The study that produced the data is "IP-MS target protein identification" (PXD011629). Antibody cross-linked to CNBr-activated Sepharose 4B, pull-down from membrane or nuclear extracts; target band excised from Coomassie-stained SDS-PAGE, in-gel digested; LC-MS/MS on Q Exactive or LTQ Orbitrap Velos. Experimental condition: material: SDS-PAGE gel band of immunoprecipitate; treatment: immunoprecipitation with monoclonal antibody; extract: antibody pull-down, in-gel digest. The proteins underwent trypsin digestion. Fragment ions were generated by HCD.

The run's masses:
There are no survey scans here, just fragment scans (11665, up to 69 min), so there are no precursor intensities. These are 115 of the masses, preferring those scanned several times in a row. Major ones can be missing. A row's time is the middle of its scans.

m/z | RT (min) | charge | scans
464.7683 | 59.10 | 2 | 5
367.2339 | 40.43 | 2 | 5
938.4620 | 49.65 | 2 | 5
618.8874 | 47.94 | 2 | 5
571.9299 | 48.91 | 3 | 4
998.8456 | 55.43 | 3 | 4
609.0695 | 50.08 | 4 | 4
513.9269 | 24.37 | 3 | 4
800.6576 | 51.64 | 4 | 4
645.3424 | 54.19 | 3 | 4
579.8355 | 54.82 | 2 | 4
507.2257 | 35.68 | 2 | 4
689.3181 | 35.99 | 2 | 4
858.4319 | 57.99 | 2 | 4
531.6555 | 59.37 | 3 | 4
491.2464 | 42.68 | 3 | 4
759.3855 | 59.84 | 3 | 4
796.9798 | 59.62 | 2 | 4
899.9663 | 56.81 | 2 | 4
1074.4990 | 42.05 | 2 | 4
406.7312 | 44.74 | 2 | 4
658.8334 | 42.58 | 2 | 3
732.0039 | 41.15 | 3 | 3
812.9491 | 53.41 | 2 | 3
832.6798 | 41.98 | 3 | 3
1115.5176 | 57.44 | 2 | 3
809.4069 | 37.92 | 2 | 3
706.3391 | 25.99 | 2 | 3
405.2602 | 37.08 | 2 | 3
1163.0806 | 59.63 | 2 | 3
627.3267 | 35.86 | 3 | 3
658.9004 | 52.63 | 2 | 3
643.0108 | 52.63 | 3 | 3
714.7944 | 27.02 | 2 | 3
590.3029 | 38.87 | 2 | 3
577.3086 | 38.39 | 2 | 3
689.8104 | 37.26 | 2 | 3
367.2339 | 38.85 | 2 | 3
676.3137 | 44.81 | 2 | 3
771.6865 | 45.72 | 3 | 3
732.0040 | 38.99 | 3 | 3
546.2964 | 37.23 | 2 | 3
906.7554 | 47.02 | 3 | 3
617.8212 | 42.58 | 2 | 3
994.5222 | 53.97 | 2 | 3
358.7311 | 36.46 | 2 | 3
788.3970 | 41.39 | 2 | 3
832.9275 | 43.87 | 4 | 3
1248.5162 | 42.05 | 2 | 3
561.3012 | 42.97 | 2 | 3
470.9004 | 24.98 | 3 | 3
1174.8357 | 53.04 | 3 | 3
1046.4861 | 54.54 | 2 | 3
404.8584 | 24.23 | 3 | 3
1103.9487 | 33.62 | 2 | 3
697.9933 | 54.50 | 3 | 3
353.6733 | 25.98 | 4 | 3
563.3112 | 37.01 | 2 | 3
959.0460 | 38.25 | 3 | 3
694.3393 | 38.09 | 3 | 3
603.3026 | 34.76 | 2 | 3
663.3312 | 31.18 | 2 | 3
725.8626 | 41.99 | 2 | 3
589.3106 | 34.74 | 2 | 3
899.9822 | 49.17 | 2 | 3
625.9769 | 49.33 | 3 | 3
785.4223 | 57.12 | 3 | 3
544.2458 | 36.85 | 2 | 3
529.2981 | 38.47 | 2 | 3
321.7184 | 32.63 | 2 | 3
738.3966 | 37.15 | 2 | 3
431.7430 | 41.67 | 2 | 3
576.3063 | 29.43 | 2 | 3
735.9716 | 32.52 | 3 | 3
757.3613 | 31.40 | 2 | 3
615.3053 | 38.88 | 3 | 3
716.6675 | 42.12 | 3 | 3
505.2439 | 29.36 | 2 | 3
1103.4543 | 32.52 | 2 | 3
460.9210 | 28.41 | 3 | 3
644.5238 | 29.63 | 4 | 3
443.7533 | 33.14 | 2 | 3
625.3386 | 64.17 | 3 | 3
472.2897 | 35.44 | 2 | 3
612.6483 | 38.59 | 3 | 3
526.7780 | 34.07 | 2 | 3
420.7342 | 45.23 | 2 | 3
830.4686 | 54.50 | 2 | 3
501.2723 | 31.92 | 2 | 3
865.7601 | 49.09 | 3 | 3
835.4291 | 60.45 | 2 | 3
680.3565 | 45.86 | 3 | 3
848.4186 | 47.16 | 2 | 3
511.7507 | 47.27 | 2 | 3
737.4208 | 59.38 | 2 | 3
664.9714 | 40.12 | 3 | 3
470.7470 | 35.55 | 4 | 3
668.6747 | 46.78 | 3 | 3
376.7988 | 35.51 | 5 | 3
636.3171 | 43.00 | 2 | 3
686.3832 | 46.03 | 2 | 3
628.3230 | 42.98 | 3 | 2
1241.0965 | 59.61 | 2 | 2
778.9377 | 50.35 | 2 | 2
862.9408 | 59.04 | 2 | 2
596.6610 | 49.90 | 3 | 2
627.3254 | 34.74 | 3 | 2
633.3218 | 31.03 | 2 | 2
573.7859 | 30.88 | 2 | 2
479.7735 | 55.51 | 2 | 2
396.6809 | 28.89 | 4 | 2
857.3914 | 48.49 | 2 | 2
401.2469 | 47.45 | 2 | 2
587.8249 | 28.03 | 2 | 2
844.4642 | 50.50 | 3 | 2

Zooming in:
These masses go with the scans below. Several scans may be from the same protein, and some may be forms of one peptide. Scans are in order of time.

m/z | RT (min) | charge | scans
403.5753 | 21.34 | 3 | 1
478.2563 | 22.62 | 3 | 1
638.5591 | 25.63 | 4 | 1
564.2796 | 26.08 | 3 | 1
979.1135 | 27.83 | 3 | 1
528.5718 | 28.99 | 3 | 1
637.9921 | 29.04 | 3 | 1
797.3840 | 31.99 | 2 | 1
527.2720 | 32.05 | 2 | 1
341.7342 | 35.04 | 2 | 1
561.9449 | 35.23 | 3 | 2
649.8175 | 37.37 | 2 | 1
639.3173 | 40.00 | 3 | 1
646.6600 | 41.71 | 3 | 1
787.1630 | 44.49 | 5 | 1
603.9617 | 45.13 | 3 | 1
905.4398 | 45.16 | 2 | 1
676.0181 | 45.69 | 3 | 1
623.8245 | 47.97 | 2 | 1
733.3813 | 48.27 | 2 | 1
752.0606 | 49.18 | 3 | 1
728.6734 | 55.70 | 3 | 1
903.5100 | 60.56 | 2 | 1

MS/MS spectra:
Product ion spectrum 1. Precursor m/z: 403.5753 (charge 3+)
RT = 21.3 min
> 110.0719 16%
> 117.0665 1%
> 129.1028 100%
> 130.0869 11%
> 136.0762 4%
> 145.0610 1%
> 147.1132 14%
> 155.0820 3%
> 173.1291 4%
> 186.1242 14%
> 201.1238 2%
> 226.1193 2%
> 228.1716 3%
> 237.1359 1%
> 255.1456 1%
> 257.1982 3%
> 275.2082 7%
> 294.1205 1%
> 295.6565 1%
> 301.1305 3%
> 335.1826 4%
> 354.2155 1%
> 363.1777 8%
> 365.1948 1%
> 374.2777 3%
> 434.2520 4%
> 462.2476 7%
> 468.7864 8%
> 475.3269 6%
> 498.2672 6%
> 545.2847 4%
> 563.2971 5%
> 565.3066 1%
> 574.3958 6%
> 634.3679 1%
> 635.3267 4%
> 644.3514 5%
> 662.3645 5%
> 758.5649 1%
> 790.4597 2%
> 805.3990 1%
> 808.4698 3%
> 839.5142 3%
Peak labels:
186.1242 b(2)+
255.1456 b(3)-H2O+
468.7864 y(9)++
839.5142 y(8)+
Peptide call: KGSPGQIGPVLR (prob. 0.70)
Protein: Uncharacterized protein (A0A804UE95, Zea mays), if the peptide is right

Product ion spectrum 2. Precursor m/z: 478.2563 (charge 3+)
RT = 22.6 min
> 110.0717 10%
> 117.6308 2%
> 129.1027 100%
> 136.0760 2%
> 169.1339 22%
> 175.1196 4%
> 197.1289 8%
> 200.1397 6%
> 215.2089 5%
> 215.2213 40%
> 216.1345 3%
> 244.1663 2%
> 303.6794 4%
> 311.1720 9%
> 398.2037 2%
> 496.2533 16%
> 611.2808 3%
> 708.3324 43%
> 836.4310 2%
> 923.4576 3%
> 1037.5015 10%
Peak labels:
136.0760 imm(Y)
175.1196 y(1)+
200.1397 b(2)+
311.1720 internal-PVN
398.2037 internal-PVNS
496.2533 y(4)+
611.2808 y(5)+
708.3324 y(6)+
836.4310 y(7)+
923.4576 y(8)+
1037.5015 y(9)+
Peptide call: AKPVNSKPDSAYR (prob. 0.99)
Protein: Fatty acid CoA ligase Acsl3 (ACSL3, O95573, Homo sapiens)

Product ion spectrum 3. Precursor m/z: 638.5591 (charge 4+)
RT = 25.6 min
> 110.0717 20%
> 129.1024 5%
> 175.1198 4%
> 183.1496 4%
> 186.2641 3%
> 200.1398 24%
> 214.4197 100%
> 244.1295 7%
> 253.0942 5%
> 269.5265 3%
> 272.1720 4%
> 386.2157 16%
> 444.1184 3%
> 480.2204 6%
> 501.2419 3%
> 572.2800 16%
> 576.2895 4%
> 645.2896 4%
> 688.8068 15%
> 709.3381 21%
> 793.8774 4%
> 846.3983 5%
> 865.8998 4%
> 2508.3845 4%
Peak labels:
110.0717 imm(H)
175.1198 y(1)+
200.1398 a(2)+
244.1295 internal-VSG
253.0942 internal-HD
272.1720 y(2)+
386.2157 y(3)+
480.2204 b(4)+
501.2419 y(4)+
572.2800 y(5)+
645.2896 y(12)++
688.8068 y(13)++
709.3381 y(6)+
793.8774 y(15)++
846.3983 y(7)+
865.8998 y(17)++
Peptide call: NIHDNKVSGPLSGNSANHHADNPR (prob. 0.99)
Protein: Nipped-B-like protein (NIPBL, Q6KC79, Homo sapiens)

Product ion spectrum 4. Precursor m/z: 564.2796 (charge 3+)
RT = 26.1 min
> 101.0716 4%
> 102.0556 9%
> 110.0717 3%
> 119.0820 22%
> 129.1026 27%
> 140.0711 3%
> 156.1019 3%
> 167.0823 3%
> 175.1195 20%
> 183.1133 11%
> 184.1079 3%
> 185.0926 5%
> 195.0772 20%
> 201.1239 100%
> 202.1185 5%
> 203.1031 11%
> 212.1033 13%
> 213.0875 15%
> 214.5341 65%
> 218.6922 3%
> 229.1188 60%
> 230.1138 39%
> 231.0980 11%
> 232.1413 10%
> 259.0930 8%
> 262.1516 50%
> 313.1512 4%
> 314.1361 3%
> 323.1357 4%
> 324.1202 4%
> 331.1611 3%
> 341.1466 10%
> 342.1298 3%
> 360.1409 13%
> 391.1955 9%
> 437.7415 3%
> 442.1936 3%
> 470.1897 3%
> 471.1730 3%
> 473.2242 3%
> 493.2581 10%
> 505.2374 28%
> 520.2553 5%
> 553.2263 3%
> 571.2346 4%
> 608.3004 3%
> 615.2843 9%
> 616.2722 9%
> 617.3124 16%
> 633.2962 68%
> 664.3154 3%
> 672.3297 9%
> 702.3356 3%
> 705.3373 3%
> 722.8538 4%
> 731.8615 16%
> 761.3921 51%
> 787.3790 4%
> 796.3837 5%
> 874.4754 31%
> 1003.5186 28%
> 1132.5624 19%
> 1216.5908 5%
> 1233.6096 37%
Peak labels:
101.0716 imm(Q)
102.0556 imm(E)
175.1195 y(1)+
201.1239 a(2)+
202.1185 internal-TQ-CO
203.1031 internal-ET-CO
212.1033 internal-TQ-H2O
213.0875 internal-ET-H2O
229.1188 b(2)+
230.1138 internal-TQ
231.0980 internal-ET
259.0930 internal-EE
262.1516 y(2)+
313.1512 internal-TQT-H2O
331.1611 internal-TQT
342.1298 internal-TEE-H2O
360.1409 internal-TEE
391.1955 y(3)+
437.7415 y(7)++
473.2242 internal-TEEL
493.2581 y(8)-H2O++
505.2374 y(4)+
608.3004 y(10)-H2O++
615.2843 y(5)-H2O+
616.2722 y(5)-NH3+
617.3124 y(10)++
633.2962 y(5)+
672.3297 y(11)-H2O++
722.8538 y(12)-H2O++
731.8615 y(12)++
761.3921 y(6)+
787.3790 y(13)-H2O++
796.3837 y(13)++
874.4754 y(7)+
1003.5186 y(8)+
1132.5624 y(9)+
1216.5908 y(10)-NH3+
1233.6096 y(10)+
Peptide call: VETQTEELKQNESR (prob. 0.99)
Protein: Nipped-B-like protein (NIPBL, Q6KC79, Homo sapiens)

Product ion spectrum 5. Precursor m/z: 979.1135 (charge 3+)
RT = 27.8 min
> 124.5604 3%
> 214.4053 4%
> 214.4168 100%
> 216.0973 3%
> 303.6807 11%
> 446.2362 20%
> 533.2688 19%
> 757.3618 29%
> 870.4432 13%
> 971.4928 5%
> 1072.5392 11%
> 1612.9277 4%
Peak labels:
216.0973 internal-SQ
446.2362 y(4)+
533.2688 y(5)+
757.3618 y(7)+
870.4432 y(8)+
971.4928 y(9)+
1072.5392 y(10)+
Peptide call: LSQNSM(ox)HSSPASSNYQQTTISHSPSSR (prob. 0.60)
Protein: Nipped-B-like protein (NIPBL, Q6KC79, Homo sapiens), if the peptide is right

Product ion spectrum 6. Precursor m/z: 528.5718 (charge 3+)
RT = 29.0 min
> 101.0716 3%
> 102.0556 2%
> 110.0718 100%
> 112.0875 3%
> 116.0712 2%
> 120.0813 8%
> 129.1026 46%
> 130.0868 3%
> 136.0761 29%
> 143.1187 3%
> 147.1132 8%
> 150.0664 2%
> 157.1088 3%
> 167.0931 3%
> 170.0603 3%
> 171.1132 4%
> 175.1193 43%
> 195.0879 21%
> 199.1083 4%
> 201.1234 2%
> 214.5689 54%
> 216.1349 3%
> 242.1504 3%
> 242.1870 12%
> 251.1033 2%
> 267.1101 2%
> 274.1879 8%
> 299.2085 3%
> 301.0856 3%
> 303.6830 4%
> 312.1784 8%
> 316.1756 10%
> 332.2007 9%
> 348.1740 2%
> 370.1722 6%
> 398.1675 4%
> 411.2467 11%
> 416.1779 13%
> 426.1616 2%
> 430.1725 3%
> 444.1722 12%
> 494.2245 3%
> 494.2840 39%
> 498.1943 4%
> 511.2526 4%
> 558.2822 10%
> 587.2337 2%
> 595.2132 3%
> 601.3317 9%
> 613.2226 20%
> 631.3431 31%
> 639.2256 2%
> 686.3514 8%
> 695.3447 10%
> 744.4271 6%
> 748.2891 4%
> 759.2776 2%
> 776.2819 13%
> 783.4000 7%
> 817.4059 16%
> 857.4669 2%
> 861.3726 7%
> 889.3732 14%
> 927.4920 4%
Peak labels:
102.0556 imm(E)
110.0718 imm(H)
112.0875 imm(R-NH3)
136.0761 imm(Y)
157.1088 y(1)-H2O+
167.0931 a(2)+
175.1193 y(1)+
195.0879 b(2)+
312.1784 y(2)+
316.1756 y(5)-CH4SO++
348.1740 y(5)++
411.2467 y(3)+
494.2840 y(4)-CH4SO+
498.1943 b(5)+
558.2822 y(4)+
587.2337 b(10)++
595.2132 b(6)-H2O+
613.2226 b(6)+
631.3431 y(5)-CH4SO+
695.3447 y(5)+
744.4271 y(6)-CH4SO+
748.2891 a(7)+
776.2819 b(7)+
861.3726 a(8)+
889.3732 b(8)+
Peptide call: HGSSEDYLHM(ox)VHR (prob. 0.99)
Protein: Nipped-B-like protein (NIPBL, Q6KC79, Homo sapiens)

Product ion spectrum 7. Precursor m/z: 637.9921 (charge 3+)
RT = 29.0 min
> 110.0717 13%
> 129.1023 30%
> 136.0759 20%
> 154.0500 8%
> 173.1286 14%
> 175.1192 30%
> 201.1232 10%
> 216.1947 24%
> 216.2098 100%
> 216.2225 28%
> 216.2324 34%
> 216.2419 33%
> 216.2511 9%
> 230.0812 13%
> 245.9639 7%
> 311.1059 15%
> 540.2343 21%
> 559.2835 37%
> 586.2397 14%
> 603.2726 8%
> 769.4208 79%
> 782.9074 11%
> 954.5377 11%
Peak labels:
110.0717 imm(H)
173.1286 a(2)+
175.1192 y(1)+
201.1232 b(2)+
559.2835 y(5)+
769.4208 y(7)+
782.9074 y(15)++
954.5377 y(9)+
Peptide call: ISM(ox)SEVASHGKPLPSAER (prob. 0.90)
Protein: Roquin-1 (RC3H1, Q5TC82, Homo sapiens)

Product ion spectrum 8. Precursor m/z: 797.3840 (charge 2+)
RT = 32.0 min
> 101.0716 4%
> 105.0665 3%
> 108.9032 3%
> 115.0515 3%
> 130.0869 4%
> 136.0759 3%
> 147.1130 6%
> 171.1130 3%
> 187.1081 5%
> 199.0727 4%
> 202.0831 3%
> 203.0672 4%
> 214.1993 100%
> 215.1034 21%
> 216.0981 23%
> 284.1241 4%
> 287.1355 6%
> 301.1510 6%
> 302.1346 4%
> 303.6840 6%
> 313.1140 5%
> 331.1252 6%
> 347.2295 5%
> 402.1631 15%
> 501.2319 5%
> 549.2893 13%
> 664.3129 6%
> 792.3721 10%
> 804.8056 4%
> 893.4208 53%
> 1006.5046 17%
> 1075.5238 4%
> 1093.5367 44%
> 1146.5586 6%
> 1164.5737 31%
Peak labels:
101.0716 imm(Q)
130.0869 y(1)-NH3+
147.1130 y(1)+
187.1081 a(2)+
203.0672 internal-DS
215.1034 b(2)+
216.0981 internal-SQ
284.1241 b(3)-H2O+
287.1355 internal-SQA
302.1346 b(3)+
313.1140 internal-DSQ-H2O
331.1252 internal-DSQ
347.2295 y(3)+
402.1631 internal-DSQA
501.2319 b(5)+
549.2893 y(5)+
664.3129 y(6)+
792.3721 y(7)+
893.4208 y(8)+
1006.5046 y(9)+
1075.5238 y(10)-H2O+
1093.5367 y(10)+
1146.5586 y(11)-H2O+
1164.5737 y(11)+
Peptide call: VDSQASITQDSDSIK (prob. 0.99)
Protein: Nipped-B-like protein (NIPBL, Q6KC79, Homo sapiens)

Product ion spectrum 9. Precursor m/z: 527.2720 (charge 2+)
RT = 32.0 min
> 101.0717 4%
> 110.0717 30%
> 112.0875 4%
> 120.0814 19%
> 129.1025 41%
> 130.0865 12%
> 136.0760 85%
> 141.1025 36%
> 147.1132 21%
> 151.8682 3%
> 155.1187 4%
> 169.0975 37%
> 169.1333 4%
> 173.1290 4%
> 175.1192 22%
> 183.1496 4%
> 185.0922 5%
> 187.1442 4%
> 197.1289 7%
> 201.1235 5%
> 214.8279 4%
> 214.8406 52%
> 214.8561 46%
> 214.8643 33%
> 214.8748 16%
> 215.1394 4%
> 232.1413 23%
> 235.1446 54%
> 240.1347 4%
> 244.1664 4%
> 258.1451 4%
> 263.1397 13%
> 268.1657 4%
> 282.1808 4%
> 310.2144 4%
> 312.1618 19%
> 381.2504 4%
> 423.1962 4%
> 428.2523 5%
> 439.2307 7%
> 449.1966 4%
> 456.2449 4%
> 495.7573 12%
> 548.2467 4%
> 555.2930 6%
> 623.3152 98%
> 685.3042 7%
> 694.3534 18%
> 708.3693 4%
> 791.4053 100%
Peak labels:
112.0875 imm(R-NH3)
136.0760 imm(Y)
141.1025 internal-PA-CO
169.0975 internal-PA
175.1192 y(1)+
185.0922 internal-PS
235.1446 a(2)+
263.1397 b(2)+
312.1618 y(5)++
439.2307 y(3)+
623.3152 y(5)+
694.3534 y(6)+
791.4053 y(7)+
Peptide call: VYPAPSYTR (prob. 0.99)
Protein: Roquin-1 (RC3H1, Q5TC82, Homo sapiens)

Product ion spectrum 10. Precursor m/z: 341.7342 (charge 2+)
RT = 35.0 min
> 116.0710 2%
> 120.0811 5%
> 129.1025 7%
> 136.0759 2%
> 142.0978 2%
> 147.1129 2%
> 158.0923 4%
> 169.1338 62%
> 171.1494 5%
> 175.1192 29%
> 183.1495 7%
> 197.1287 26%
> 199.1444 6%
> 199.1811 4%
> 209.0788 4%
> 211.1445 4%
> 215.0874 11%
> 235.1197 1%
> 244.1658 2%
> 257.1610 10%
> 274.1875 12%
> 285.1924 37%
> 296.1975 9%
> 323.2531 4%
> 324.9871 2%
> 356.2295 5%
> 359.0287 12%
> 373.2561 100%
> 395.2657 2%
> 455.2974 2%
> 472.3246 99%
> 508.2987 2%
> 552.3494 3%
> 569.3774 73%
Peak labels: nothing assigned
Peptide call: unknown

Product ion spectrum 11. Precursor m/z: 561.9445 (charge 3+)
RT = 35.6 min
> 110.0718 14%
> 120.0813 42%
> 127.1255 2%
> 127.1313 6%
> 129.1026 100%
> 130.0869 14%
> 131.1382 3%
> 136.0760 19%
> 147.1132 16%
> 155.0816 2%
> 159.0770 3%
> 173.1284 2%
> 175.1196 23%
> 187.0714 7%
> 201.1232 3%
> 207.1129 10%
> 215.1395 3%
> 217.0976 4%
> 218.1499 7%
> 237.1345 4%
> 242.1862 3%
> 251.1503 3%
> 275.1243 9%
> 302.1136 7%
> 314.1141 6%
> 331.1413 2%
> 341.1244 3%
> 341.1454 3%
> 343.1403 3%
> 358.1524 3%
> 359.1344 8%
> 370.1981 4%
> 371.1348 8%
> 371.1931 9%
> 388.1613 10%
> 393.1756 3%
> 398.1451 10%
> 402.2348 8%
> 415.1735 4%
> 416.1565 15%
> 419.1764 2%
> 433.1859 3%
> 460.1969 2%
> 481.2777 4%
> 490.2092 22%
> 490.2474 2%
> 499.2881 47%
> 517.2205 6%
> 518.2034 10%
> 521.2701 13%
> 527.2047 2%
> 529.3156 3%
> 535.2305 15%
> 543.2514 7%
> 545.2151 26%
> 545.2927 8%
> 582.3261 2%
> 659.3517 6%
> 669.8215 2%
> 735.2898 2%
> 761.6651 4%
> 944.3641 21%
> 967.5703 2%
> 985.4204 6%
Peak labels: nothing assigned
Peptide call: unknown

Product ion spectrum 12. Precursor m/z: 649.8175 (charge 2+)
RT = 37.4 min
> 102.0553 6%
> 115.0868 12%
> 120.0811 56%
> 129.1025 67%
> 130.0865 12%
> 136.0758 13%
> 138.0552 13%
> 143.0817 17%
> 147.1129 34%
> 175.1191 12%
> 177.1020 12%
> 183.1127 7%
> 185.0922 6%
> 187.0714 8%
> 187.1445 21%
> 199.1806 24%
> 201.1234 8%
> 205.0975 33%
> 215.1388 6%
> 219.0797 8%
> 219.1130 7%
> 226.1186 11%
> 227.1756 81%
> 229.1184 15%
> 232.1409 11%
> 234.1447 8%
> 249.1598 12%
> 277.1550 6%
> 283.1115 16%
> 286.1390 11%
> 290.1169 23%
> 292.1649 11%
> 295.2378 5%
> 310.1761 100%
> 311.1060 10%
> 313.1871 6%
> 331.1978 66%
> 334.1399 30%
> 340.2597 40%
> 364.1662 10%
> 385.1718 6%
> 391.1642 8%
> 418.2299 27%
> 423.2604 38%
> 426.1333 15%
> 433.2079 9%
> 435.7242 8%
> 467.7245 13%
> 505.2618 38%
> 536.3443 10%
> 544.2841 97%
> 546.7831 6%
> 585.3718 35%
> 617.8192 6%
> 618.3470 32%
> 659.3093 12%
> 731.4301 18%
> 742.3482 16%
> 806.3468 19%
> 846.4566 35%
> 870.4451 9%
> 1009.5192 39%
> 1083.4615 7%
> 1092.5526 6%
Peak labels:
115.0868 a(2)+
129.1025 y(1)-H2O+
130.0865 y(1)-NH3+
136.0758 imm(Y)
143.0817 b(2)+
147.1129 y(1)+
226.1186 b(3)-CH4SO+
234.1447 y(2)+
290.1169 b(3)+
313.1871 y(3)-H2O+
331.1978 y(3)+
418.2299 y(4)+
426.1333 internal-M(ox)YD
505.2618 y(5)+
617.8192 p-CH4SO++
618.3470 y(6)+
731.4301 y(7)+
846.4566 y(8)+
1009.5192 y(9)+
1092.5526 y(10)-CH4SO+
Peptide call: AAM(ox)YDIISSPSK (prob. 0.99)
Protein: Nipped-B-like protein (NIPBL, Q6KC79, Homo sapiens)

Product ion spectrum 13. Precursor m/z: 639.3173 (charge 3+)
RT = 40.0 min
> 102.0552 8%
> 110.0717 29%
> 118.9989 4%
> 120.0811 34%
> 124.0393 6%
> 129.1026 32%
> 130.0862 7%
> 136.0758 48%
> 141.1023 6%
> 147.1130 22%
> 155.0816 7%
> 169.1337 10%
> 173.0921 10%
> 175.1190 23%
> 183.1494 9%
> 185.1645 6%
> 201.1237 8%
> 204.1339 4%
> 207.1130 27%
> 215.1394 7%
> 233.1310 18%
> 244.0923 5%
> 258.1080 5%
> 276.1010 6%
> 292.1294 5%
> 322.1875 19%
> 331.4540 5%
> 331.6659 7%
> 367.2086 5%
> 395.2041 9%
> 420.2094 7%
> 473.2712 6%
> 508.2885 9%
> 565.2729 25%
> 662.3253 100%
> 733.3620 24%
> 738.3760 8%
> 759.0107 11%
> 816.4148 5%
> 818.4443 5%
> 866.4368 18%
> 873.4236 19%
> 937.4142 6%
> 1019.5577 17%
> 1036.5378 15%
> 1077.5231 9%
Peak labels:
102.0552 imm(E)
110.0717 imm(H)
120.0811 imm(F)
155.0816 internal-PG
175.1190 y(1)+
215.1394 internal-IT
244.0923 internal-GGE
258.1080 internal-EQ
276.1010 internal-GM(ox)A
322.1875 y(2)+
331.6659 y(6)++
367.2086 a(4)+
395.2041 b(4)+
508.2885 b(5)+
565.2729 y(5)+
662.3253 y(6)+
733.3620 y(7)+
738.3760 b(7)+
866.4368 b(8)+
873.4236 y(9)-CH4SO+
937.4142 y(9)+
1036.5378 b(10)+
Peptide call: VSAHITEQLGM(ox)APGGEFR (prob. 0.99)
Protein: TraB domain-containing protein (TRABD, Q9H4I3, Homo sapiens)

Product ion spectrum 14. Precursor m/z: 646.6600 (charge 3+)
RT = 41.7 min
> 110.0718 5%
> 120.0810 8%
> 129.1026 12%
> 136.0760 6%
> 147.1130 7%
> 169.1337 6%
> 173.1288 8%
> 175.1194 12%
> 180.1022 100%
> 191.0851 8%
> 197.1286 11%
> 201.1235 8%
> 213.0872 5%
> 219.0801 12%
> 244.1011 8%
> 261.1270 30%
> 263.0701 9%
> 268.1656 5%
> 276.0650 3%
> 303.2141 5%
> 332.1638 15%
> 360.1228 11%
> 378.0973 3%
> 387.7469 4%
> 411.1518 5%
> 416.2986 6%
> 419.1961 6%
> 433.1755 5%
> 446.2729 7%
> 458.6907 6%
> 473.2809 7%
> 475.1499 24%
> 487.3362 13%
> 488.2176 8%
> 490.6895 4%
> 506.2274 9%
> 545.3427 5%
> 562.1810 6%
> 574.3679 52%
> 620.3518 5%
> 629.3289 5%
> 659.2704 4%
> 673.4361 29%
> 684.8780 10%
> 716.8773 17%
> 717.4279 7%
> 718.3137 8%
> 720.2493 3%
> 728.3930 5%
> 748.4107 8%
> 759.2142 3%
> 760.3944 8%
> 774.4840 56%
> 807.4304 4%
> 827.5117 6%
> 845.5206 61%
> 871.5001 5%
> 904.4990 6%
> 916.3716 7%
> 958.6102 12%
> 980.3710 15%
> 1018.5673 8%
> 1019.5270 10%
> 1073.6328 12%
Peak labels:
129.1026 y(1)-H2O+
147.1130 y(1)+
173.1288 internal-TV-CO
191.0851 internal-M(ox)A-CO
197.1286 b(2)-CH4SO+
201.1235 internal-TV
213.0872 internal-PD
219.0801 internal-M(ox)A
261.1270 b(2)+
263.0701 internal-DM(ox)
268.1656 b(3)-CH4SO+
303.2141 y(2)+
332.1638 b(3)+
360.1228 internal-PDM(ox)
378.0973 internal-DM(ox)D
387.7469 y(7)++
416.2986 y(3)+
419.1961 b(4)+
475.1499 internal-PDM(ox)D
487.3362 y(4)+
488.2176 b(5)-H2O+
506.2274 b(5)+
574.3679 y(5)+
659.2704 internal-PDM(ox)DLA
673.4361 y(6)+
684.8780 y(13)-CH4SO++
716.8773 y(13)++
718.3137 b(7)+
728.3930 y(14)-CH4SO++
760.3944 y(14)++
774.4840 y(7)+
827.5117 y(8)-H2O+
845.5206 y(8)+
916.3716 b(9)-CH4SO+
958.6102 y(9)+
980.3710 b(9)+
1073.6328 y(10)+
Peptide call: IM(ox)ASSPDM(ox)DLATVSALRK (prob. 0.99)
Protein: Pyrroline-5-carboxylate reductase 1, mitochondrial (PYCR1, P32322, Homo sapiens)

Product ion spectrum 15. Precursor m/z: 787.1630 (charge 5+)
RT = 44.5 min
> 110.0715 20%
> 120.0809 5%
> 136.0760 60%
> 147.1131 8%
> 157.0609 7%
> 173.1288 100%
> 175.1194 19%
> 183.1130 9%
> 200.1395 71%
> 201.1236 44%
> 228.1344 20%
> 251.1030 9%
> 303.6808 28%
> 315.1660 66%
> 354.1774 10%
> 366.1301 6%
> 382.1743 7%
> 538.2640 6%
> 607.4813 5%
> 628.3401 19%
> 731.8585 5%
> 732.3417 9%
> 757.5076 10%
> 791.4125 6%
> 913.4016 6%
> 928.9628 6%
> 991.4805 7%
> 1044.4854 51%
Peak labels:
110.0715 imm(H)
120.0809 imm(F)
136.0760 imm(Y)
173.1288 a(2)+
175.1194 y(1)+
183.1130 b(2)-H2O+
200.1395 internal-IN-CO
201.1236 b(2)+
228.1344 internal-IN
251.1030 internal-YS
315.1660 b(3)+
366.1301 internal-SDY
538.2640 y(4)+
732.3417 y(6)+
1044.4854 y(9)+
Peptide call: SINISDYSPYGTHGGWGASPYSPHQNIPSQGHFSER as its M+1 isotope (prob. 0.60)
Protein: Roquin-1 (RC3H1, Q5TC82, Homo sapiens), if the peptide is right

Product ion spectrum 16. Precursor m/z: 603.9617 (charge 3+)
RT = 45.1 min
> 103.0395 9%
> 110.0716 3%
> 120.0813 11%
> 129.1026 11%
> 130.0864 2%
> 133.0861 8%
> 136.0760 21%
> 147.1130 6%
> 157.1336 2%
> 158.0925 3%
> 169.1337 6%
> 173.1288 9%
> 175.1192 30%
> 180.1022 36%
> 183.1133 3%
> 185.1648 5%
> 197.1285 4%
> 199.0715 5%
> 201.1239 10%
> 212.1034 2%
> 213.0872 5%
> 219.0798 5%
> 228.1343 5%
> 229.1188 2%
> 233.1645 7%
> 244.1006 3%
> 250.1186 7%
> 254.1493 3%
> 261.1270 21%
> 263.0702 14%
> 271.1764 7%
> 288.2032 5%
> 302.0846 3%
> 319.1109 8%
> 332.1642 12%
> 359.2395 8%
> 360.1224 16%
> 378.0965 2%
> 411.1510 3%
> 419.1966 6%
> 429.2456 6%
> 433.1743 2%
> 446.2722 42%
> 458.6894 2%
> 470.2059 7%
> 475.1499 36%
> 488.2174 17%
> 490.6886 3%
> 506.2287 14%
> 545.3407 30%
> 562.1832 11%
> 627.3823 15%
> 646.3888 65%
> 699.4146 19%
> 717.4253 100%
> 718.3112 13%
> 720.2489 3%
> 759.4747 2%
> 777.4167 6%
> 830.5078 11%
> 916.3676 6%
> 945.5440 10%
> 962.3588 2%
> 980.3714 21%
Compared with scan 14, the neutral mass is about 128.09 Da lighter. Shared peaks include that scan's b(2)+, b(3)+, b(4)+, b(5)+, b(7)+ and b(9)+. Shifted by that mass: scan 14's y(2)+ to 175.1192 (y(1)+ here), y(3)+ to 288.2032 (y(2)+ here), y(4)+ to 359.2395 (y(3)+ here), y(5)+ to 446.2722 (y(4)+ here), y(6)+ to 545.3407 (y(5)+ here).
Peak labels:
158.0925 y(1)-NH3+
173.1288 internal-TV-CO
175.1192 y(1)+
183.1133 internal-TV-H2O
197.1285 b(2)-CH4SO+
201.1239 internal-TV
213.0872 internal-PD
219.0798 internal-M(ox)A
229.1188 internal-DL
261.1270 b(2)+
263.0702 internal-DM(ox)
271.1764 y(2)-NH3+
288.2032 y(2)+
332.1642 b(3)+
359.2395 y(3)+
360.1224 internal-PDM(ox)
378.0965 internal-DM(ox)D
419.1966 b(4)+
429.2456 y(4)-NH3+
446.2722 y(4)+
475.1499 internal-PDM(ox)D
488.2174 b(5)-H2O+
506.2287 b(5)+
545.3407 y(5)+
646.3888 y(6)+
699.4146 y(7)-H2O+
717.4253 y(7)+
718.3112 b(7)+
830.5078 y(8)+
916.3676 b(9)-CH4SO+
945.5440 y(9)+
962.3588 b(9)-H2O+
980.3714 b(9)+
Peptide call: IM(ox)ASSPDM(ox)DLATVSALR (prob. 0.99)
Protein: Pyrroline-5-carboxylate reductase 1, mitochondrial (PYCR1, P32322, Homo sapiens)

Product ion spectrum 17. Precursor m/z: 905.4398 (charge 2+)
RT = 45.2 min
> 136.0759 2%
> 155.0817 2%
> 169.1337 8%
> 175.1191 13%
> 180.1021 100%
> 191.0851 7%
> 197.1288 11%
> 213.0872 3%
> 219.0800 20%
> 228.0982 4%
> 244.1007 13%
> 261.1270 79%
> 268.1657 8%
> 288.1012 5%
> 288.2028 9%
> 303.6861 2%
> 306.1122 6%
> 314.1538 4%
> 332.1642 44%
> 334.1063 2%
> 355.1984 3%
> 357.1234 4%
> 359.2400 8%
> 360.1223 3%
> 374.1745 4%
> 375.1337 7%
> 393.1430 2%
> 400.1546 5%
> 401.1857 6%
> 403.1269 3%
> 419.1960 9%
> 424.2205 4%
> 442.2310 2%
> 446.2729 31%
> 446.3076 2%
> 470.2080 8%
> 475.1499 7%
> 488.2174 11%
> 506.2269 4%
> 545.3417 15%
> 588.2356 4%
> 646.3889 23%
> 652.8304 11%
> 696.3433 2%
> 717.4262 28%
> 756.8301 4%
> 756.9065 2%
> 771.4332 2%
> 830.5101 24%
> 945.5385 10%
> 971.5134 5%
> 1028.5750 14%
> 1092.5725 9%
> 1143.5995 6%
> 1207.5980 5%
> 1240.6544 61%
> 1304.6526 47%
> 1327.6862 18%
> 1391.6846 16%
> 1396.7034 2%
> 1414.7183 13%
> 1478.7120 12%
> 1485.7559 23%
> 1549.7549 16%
Same neutral mass as scan 16, in a different charge state and at about the same time. Shared peaks include that scan's y(2)+, y(3)+, y(4)+, y(5)+, y(6)+, y(7)+, y(8)+ and y(9)+.
Peak labels:
175.1191 y(1)+
191.0851 internal-M(ox)A-CO
197.1288 b(2)-CH4SO+
213.0872 internal-PD
219.0800 internal-M(ox)A
261.1270 b(2)+
268.1657 b(3)-CH4SO+
288.1012 internal-M(ox)AS-H2O
288.2028 y(2)+
306.1122 internal-M(ox)AS
314.1538 b(3)-H2O+
332.1642 b(3)+
355.1984 b(4)-CH4SO+
359.2400 y(3)+
360.1223 internal-PDM(ox)
393.1430 internal-M(ox)ASS
401.1857 b(4)-H2O+
419.1960 b(4)+
442.2310 b(5)-CH4SO+
446.2729 y(4)+
475.1499 internal-PDM(ox)D
488.2174 b(5)-H2O+
506.2269 b(5)+
545.3417 y(5)+
588.2356 internal-PDM(ox)DL
646.3889 y(6)+
652.8304 y(12)++
696.3433 y(13)++
717.4262 y(7)+
830.5101 y(8)+
945.5385 y(9)+
1028.5750 y(10)-CH4SO+
1092.5725 y(10)+
1143.5995 y(11)-CH4SO+
1207.5980 y(11)+
1240.6544 y(12)-CH4SO+
1304.6526 y(12)+
1327.6862 y(13)-CH4SO+
1391.6846 y(13)+
1414.7183 y(14)-CH4SO+
1478.7120 y(14)+
1485.7559 y(15)-CH4SO+
1549.7549 y(15)+
Peptide call: IM(ox)ASSPDM(ox)DLATVSALR (prob. 0.99)
Protein: Pyrroline-5-carboxylate reductase 1, mitochondrial (PYCR1, P32322, Homo sapiens)

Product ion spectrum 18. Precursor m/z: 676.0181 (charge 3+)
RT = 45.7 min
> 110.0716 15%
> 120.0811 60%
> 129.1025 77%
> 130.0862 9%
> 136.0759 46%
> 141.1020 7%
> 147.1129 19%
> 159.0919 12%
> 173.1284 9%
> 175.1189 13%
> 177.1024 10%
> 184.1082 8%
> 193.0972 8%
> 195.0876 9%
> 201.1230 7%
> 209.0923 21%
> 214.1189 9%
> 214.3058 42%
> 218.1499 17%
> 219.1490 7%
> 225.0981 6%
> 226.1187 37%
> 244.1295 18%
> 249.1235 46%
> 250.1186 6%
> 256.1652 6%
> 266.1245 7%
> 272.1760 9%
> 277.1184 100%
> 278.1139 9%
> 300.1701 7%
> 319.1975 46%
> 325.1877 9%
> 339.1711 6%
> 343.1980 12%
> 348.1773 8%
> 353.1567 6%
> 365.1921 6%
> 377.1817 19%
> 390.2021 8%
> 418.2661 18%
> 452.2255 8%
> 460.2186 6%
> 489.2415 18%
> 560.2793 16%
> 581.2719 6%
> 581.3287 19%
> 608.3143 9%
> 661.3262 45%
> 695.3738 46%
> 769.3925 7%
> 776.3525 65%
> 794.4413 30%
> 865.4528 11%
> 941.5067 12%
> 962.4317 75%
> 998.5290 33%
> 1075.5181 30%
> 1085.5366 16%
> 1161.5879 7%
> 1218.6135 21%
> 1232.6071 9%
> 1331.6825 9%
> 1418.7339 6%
Peak labels:
110.0716 imm(H)
120.0811 imm(F)
129.1025 y(1)-H2O+
130.0862 y(1)-NH3+
136.0759 imm(Y)
147.1129 y(1)+
195.0876 internal-GH
201.1230 y(2)-NH3+
214.1189 internal-VN
218.1499 y(2)+
225.0981 internal-HS
226.1187 b(2)-H2O+
244.1295 b(2)+
250.1186 internal-NY-CO
266.1245 internal-AGH
278.1139 internal-NY
319.1975 y(3)+
325.1877 b(3)-H2O+
339.1711 b(7)-H2O++
343.1980 b(3)+
348.1773 b(7)++
353.1567 internal-AGHS
365.1921 internal-VAGH
377.1817 internal-VNY
418.2661 y(4)+
581.3287 y(5)+
608.3143 b(6)+
695.3738 y(6)+
769.3925 y(14)-H2O++
794.4413 y(7)+
865.4528 b(9)+
941.5067 y(8)+
998.5290 y(9)+
1085.5366 b(11)+
1161.5879 y(10)+
1218.6135 y(11)+
1232.6071 b(12)+
1331.6825 b(13)+
1418.7339 y(13)+
Peptide call: DKVAGHSLGYGFVNYVTAK (prob. 0.99)
Protein: ELAV-like protein 1 (ELAVL1, Q15717, Homo sapiens)
Probable co-eluting peptide: FEIWDTAGQER [z=2] - y(1)+ 175.1189, b(2)+ 277.1184, b(3)+ 390.2021, y(4)+ 489.2415, y(5)+ 560.2793, y(6)+ 661.3262, y(7)+ 776.3525, y(8)+ 962.4317, y(9)+ 1075.5181

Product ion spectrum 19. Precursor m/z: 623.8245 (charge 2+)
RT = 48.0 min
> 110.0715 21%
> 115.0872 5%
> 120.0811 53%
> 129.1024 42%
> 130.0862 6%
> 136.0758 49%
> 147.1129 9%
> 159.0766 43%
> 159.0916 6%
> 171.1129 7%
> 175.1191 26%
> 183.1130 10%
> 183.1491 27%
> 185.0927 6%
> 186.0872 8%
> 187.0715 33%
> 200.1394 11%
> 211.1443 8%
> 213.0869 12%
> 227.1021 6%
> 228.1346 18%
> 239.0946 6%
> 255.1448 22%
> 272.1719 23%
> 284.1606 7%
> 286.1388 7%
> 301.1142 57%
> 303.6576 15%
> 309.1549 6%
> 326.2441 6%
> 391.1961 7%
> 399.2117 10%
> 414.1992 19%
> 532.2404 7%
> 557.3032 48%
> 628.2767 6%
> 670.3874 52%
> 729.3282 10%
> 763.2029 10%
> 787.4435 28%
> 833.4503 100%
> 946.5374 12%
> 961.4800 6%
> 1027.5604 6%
Peak labels:
136.0758 imm(Y)
159.0766 a(2)+
171.1129 internal-GL
175.1191 y(1)+
183.1491 internal-LP-CO
186.0872 internal-AN
187.0715 b(2)+
200.1394 internal-NL-CO
211.1443 internal-LP
228.1346 internal-NL
255.1448 y(2)-NH3+
272.1719 y(2)+
286.1388 internal-IS(fo)G
301.1142 b(3)+
391.1961 internal-NLY
414.1992 b(4)+
557.3032 y(5)+
670.3874 y(6)+
833.4503 y(7)+
946.5374 y(8)+
Peptide call: DANLYIS(fo)GLPR (prob. 0.85)
Protein: ELAV-like protein 1 (ELAVL1, Q15717, Homo sapiens)

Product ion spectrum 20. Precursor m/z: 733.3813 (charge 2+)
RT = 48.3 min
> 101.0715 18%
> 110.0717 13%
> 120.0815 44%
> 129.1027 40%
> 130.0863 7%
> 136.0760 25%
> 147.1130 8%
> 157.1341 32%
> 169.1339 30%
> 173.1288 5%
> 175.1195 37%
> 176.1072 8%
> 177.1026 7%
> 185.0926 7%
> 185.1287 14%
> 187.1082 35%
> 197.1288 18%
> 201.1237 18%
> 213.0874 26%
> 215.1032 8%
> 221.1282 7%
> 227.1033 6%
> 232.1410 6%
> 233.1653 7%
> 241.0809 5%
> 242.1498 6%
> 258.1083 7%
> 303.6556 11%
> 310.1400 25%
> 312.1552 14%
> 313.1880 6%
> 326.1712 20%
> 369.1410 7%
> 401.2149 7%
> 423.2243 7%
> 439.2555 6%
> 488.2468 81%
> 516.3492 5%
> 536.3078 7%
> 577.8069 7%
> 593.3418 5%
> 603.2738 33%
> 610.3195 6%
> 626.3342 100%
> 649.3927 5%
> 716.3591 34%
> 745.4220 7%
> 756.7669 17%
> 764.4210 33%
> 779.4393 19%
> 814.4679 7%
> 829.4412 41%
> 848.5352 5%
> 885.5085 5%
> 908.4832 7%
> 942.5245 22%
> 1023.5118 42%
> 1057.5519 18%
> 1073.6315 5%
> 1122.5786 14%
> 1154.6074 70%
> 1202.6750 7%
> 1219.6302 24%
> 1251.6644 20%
Peak labels:
169.1339 internal-VP-CO
175.1195 y(1)+
185.0926 internal-SP
187.1082 a(2)+
197.1288 internal-VP
213.0874 internal-PD
215.1032 b(2)+
227.1033 internal-PE
310.1400 internal-PPD
312.1552 b(3)+
326.1712 internal-PDI
401.2149 y(3)+
423.2243 internal-PPDI
439.2555 internal-PDIL
488.2468 y(4)+
536.3078 internal-PPDIL
577.8069 y(10)++
603.2738 y(5)+
626.3342 y(11)++
649.3927 internal-PPDILL
716.3591 y(6)+
829.4412 y(7)+
942.5245 y(8)+
1057.5519 y(9)+
1154.6074 y(10)+
1251.6644 y(11)+
Peptide call: DVPPDILLDSPER (prob. 0.99)
Protein: Nipped-B-like protein (NIPBL, Q6KC79, Homo sapiens)

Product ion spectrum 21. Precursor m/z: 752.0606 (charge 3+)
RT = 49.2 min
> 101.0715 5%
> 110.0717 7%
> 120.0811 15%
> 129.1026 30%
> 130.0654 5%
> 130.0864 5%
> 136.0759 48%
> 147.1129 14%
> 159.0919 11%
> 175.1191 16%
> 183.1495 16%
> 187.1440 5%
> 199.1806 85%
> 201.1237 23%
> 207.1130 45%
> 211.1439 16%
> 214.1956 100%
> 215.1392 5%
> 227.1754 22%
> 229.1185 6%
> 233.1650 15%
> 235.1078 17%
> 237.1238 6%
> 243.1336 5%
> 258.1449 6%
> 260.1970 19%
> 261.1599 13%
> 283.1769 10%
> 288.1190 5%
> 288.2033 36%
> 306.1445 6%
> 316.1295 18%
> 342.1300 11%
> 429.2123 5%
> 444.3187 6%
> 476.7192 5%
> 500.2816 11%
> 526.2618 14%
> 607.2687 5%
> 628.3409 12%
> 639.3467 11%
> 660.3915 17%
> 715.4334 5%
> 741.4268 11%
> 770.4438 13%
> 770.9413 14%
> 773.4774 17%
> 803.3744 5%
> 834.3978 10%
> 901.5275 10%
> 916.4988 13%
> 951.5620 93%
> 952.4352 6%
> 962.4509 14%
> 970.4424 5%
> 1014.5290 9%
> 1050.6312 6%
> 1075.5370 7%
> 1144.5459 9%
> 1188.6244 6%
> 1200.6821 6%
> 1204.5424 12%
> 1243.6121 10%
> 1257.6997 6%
Peak labels:
101.0715 imm(Q)
110.0717 imm(H)
136.0759 imm(Y)
175.1191 y(1)+
288.2033 y(2)+
476.7192 b(9)-H2O++
500.2816 y(4)+
628.3409 y(5)+
741.4268 y(6)+
951.5620 y(8)+
952.4352 b(9)-H2O+
970.4424 b(9)+
1050.6312 y(9)+
1204.5424 b(11)+
Peptide call: M(ox)QHSLAGQTYAVPLIQPDLR (prob. 0.90)
Protein: WAS protein family homolog 2 (WASH2P, Q6VEQ5, Homo sapiens) (or a close relative)

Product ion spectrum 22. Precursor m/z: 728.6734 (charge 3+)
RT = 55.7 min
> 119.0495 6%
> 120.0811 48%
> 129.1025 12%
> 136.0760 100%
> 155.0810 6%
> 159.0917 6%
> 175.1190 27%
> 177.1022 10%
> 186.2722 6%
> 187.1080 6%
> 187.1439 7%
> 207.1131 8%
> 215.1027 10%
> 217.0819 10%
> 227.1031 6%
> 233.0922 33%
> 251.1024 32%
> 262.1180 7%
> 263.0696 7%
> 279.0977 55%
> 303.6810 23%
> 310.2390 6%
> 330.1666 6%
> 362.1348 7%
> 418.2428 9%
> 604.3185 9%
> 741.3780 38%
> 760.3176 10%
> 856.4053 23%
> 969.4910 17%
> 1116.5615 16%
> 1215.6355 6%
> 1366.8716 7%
Peak labels:
120.0811 imm(F)
136.0760 imm(Y)
159.0917 imm(W)
175.1190 y(1)+
187.1080 internal-DV-CO
215.1027 internal-DV
217.0819 internal-DT
251.1024 a(2)+
263.0696 internal-DM(ox)
279.0977 b(2)+
330.1666 internal-DTL
418.2428 y(3)+
604.3185 y(4)+
741.3780 y(5)+
856.4053 y(6)+
969.4910 y(7)+
1116.5615 y(8)+
1215.6355 y(9)+
Peptide call: YDVDTLDM(ox)VFLDHWKDR (prob. 0.99)
Protein: Catechol O-methyltransferase (COMT, P21964, Homo sapiens)

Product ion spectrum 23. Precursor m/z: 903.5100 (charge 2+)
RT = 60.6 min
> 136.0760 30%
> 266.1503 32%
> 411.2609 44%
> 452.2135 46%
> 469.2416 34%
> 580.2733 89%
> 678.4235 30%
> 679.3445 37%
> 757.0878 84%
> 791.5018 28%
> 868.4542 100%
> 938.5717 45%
Peak labels:
136.0760 imm(Y)
791.5018 y(6)+
868.4542 b(7)+
938.5717 y(7)+
Peptide call: FSYLIMLFLFSRIR (prob. 0.60)
Protein: Nucleotide/sugar transporter family protein (ZEAMMB73_Zm00001d037505, A0A1D6LYB2, Zea mays), if the peptide is right

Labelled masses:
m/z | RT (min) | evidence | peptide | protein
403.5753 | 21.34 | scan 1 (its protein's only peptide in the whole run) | KGSPGQIGPVLR (uncertain) | Uncharacterized protein (A0A804UE95), if the peptide is right (rests on one peptide)
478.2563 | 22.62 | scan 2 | AKPVNSKPDSAYR | ACSL3
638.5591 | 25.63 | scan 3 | NIHDNKVSGPLSGNSANHHADNPR | NIPBL
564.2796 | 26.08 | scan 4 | VETQTEELKQNESR | NIPBL
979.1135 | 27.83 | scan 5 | LSQNSM(ox)HSSPASSNYQQTTISHSPSSR (uncertain) | NIPBL, if the peptide is right
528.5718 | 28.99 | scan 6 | HGSSEDYLHM(ox)VHR | NIPBL
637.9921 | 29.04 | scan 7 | ISM(ox)SEVASHGKPLPSAER | RC3H1
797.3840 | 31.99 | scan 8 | VDSQASITQDSDSIK | NIPBL
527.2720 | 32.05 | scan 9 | VYPAPSYTR | RC3H1
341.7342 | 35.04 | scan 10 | no label | -
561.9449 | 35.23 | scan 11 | no label | -
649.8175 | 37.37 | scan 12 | AAM(ox)YDIISSPSK | NIPBL
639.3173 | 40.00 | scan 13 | VSAHITEQLGM(ox)APGGEFR | TRABD
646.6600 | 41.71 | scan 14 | IM(ox)ASSPDM(ox)DLATVSALRK | PYCR1
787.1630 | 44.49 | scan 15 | SINISDYSPYGTHGGWGASPYSPHQNIPSQGHFSER as its M+1 isotope (uncertain) | RC3H1, if the peptide is right
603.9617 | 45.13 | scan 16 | IM(ox)ASSPDM(ox)DLATVSALR | PYCR1
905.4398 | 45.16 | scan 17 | IM(ox)ASSPDM(ox)DLATVSALR | PYCR1
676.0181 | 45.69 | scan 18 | DKVAGHSLGYGFVNYVTAK | ELAVL1
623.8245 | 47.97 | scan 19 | DANLYIS(fo)GLPR | ELAVL1
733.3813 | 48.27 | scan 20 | DVPPDILLDSPER | NIPBL
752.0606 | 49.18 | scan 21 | M(ox)QHSLAGQTYAVPLIQPDLR | WASH2P (or a close relative)
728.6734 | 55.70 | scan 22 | YDVDTLDM(ox)VFLDHWKDR | COMT
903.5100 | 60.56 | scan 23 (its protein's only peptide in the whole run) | FSYLIMLFLFSRIR (uncertain) | Nucleotide/sugar transporter family protein (A0A1D6LYB2), if the peptide is right (rests on one peptide)

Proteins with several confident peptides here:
- Scans 3, 4, 6, 8, 12 and 20: 6 peptides of Nipped-B-like protein (NIPBL, Q6KC79, Homo sapiens). These scans cover residues 217-253, 309-321, 342-353, 551-565 and 644-657 of its 2804 residues. Scan 5 may belong here too.
- Scans 7 and 9: 2 peptides of Roquin-1 (RC3H1, Q5TC82, Homo sapiens). These scans cover residues 675-683 and 946-963 of its 1133 residues. Scan 15 may belong here too.
- Scans 14, 16 and 17: 2 peptides of Pyrroline-5-carboxylate reductase 1, mitochondrial (PYCR1, P32322, Homo sapiens). These scans cover residues 30-47 of its 319 residues.
- Scans 18 and 19: 2 peptides of ELAV-like protein 1 (ELAVL1, Q15717, Homo sapiens). These scans cover residues 54-72 and 105-115 of its 326 residues.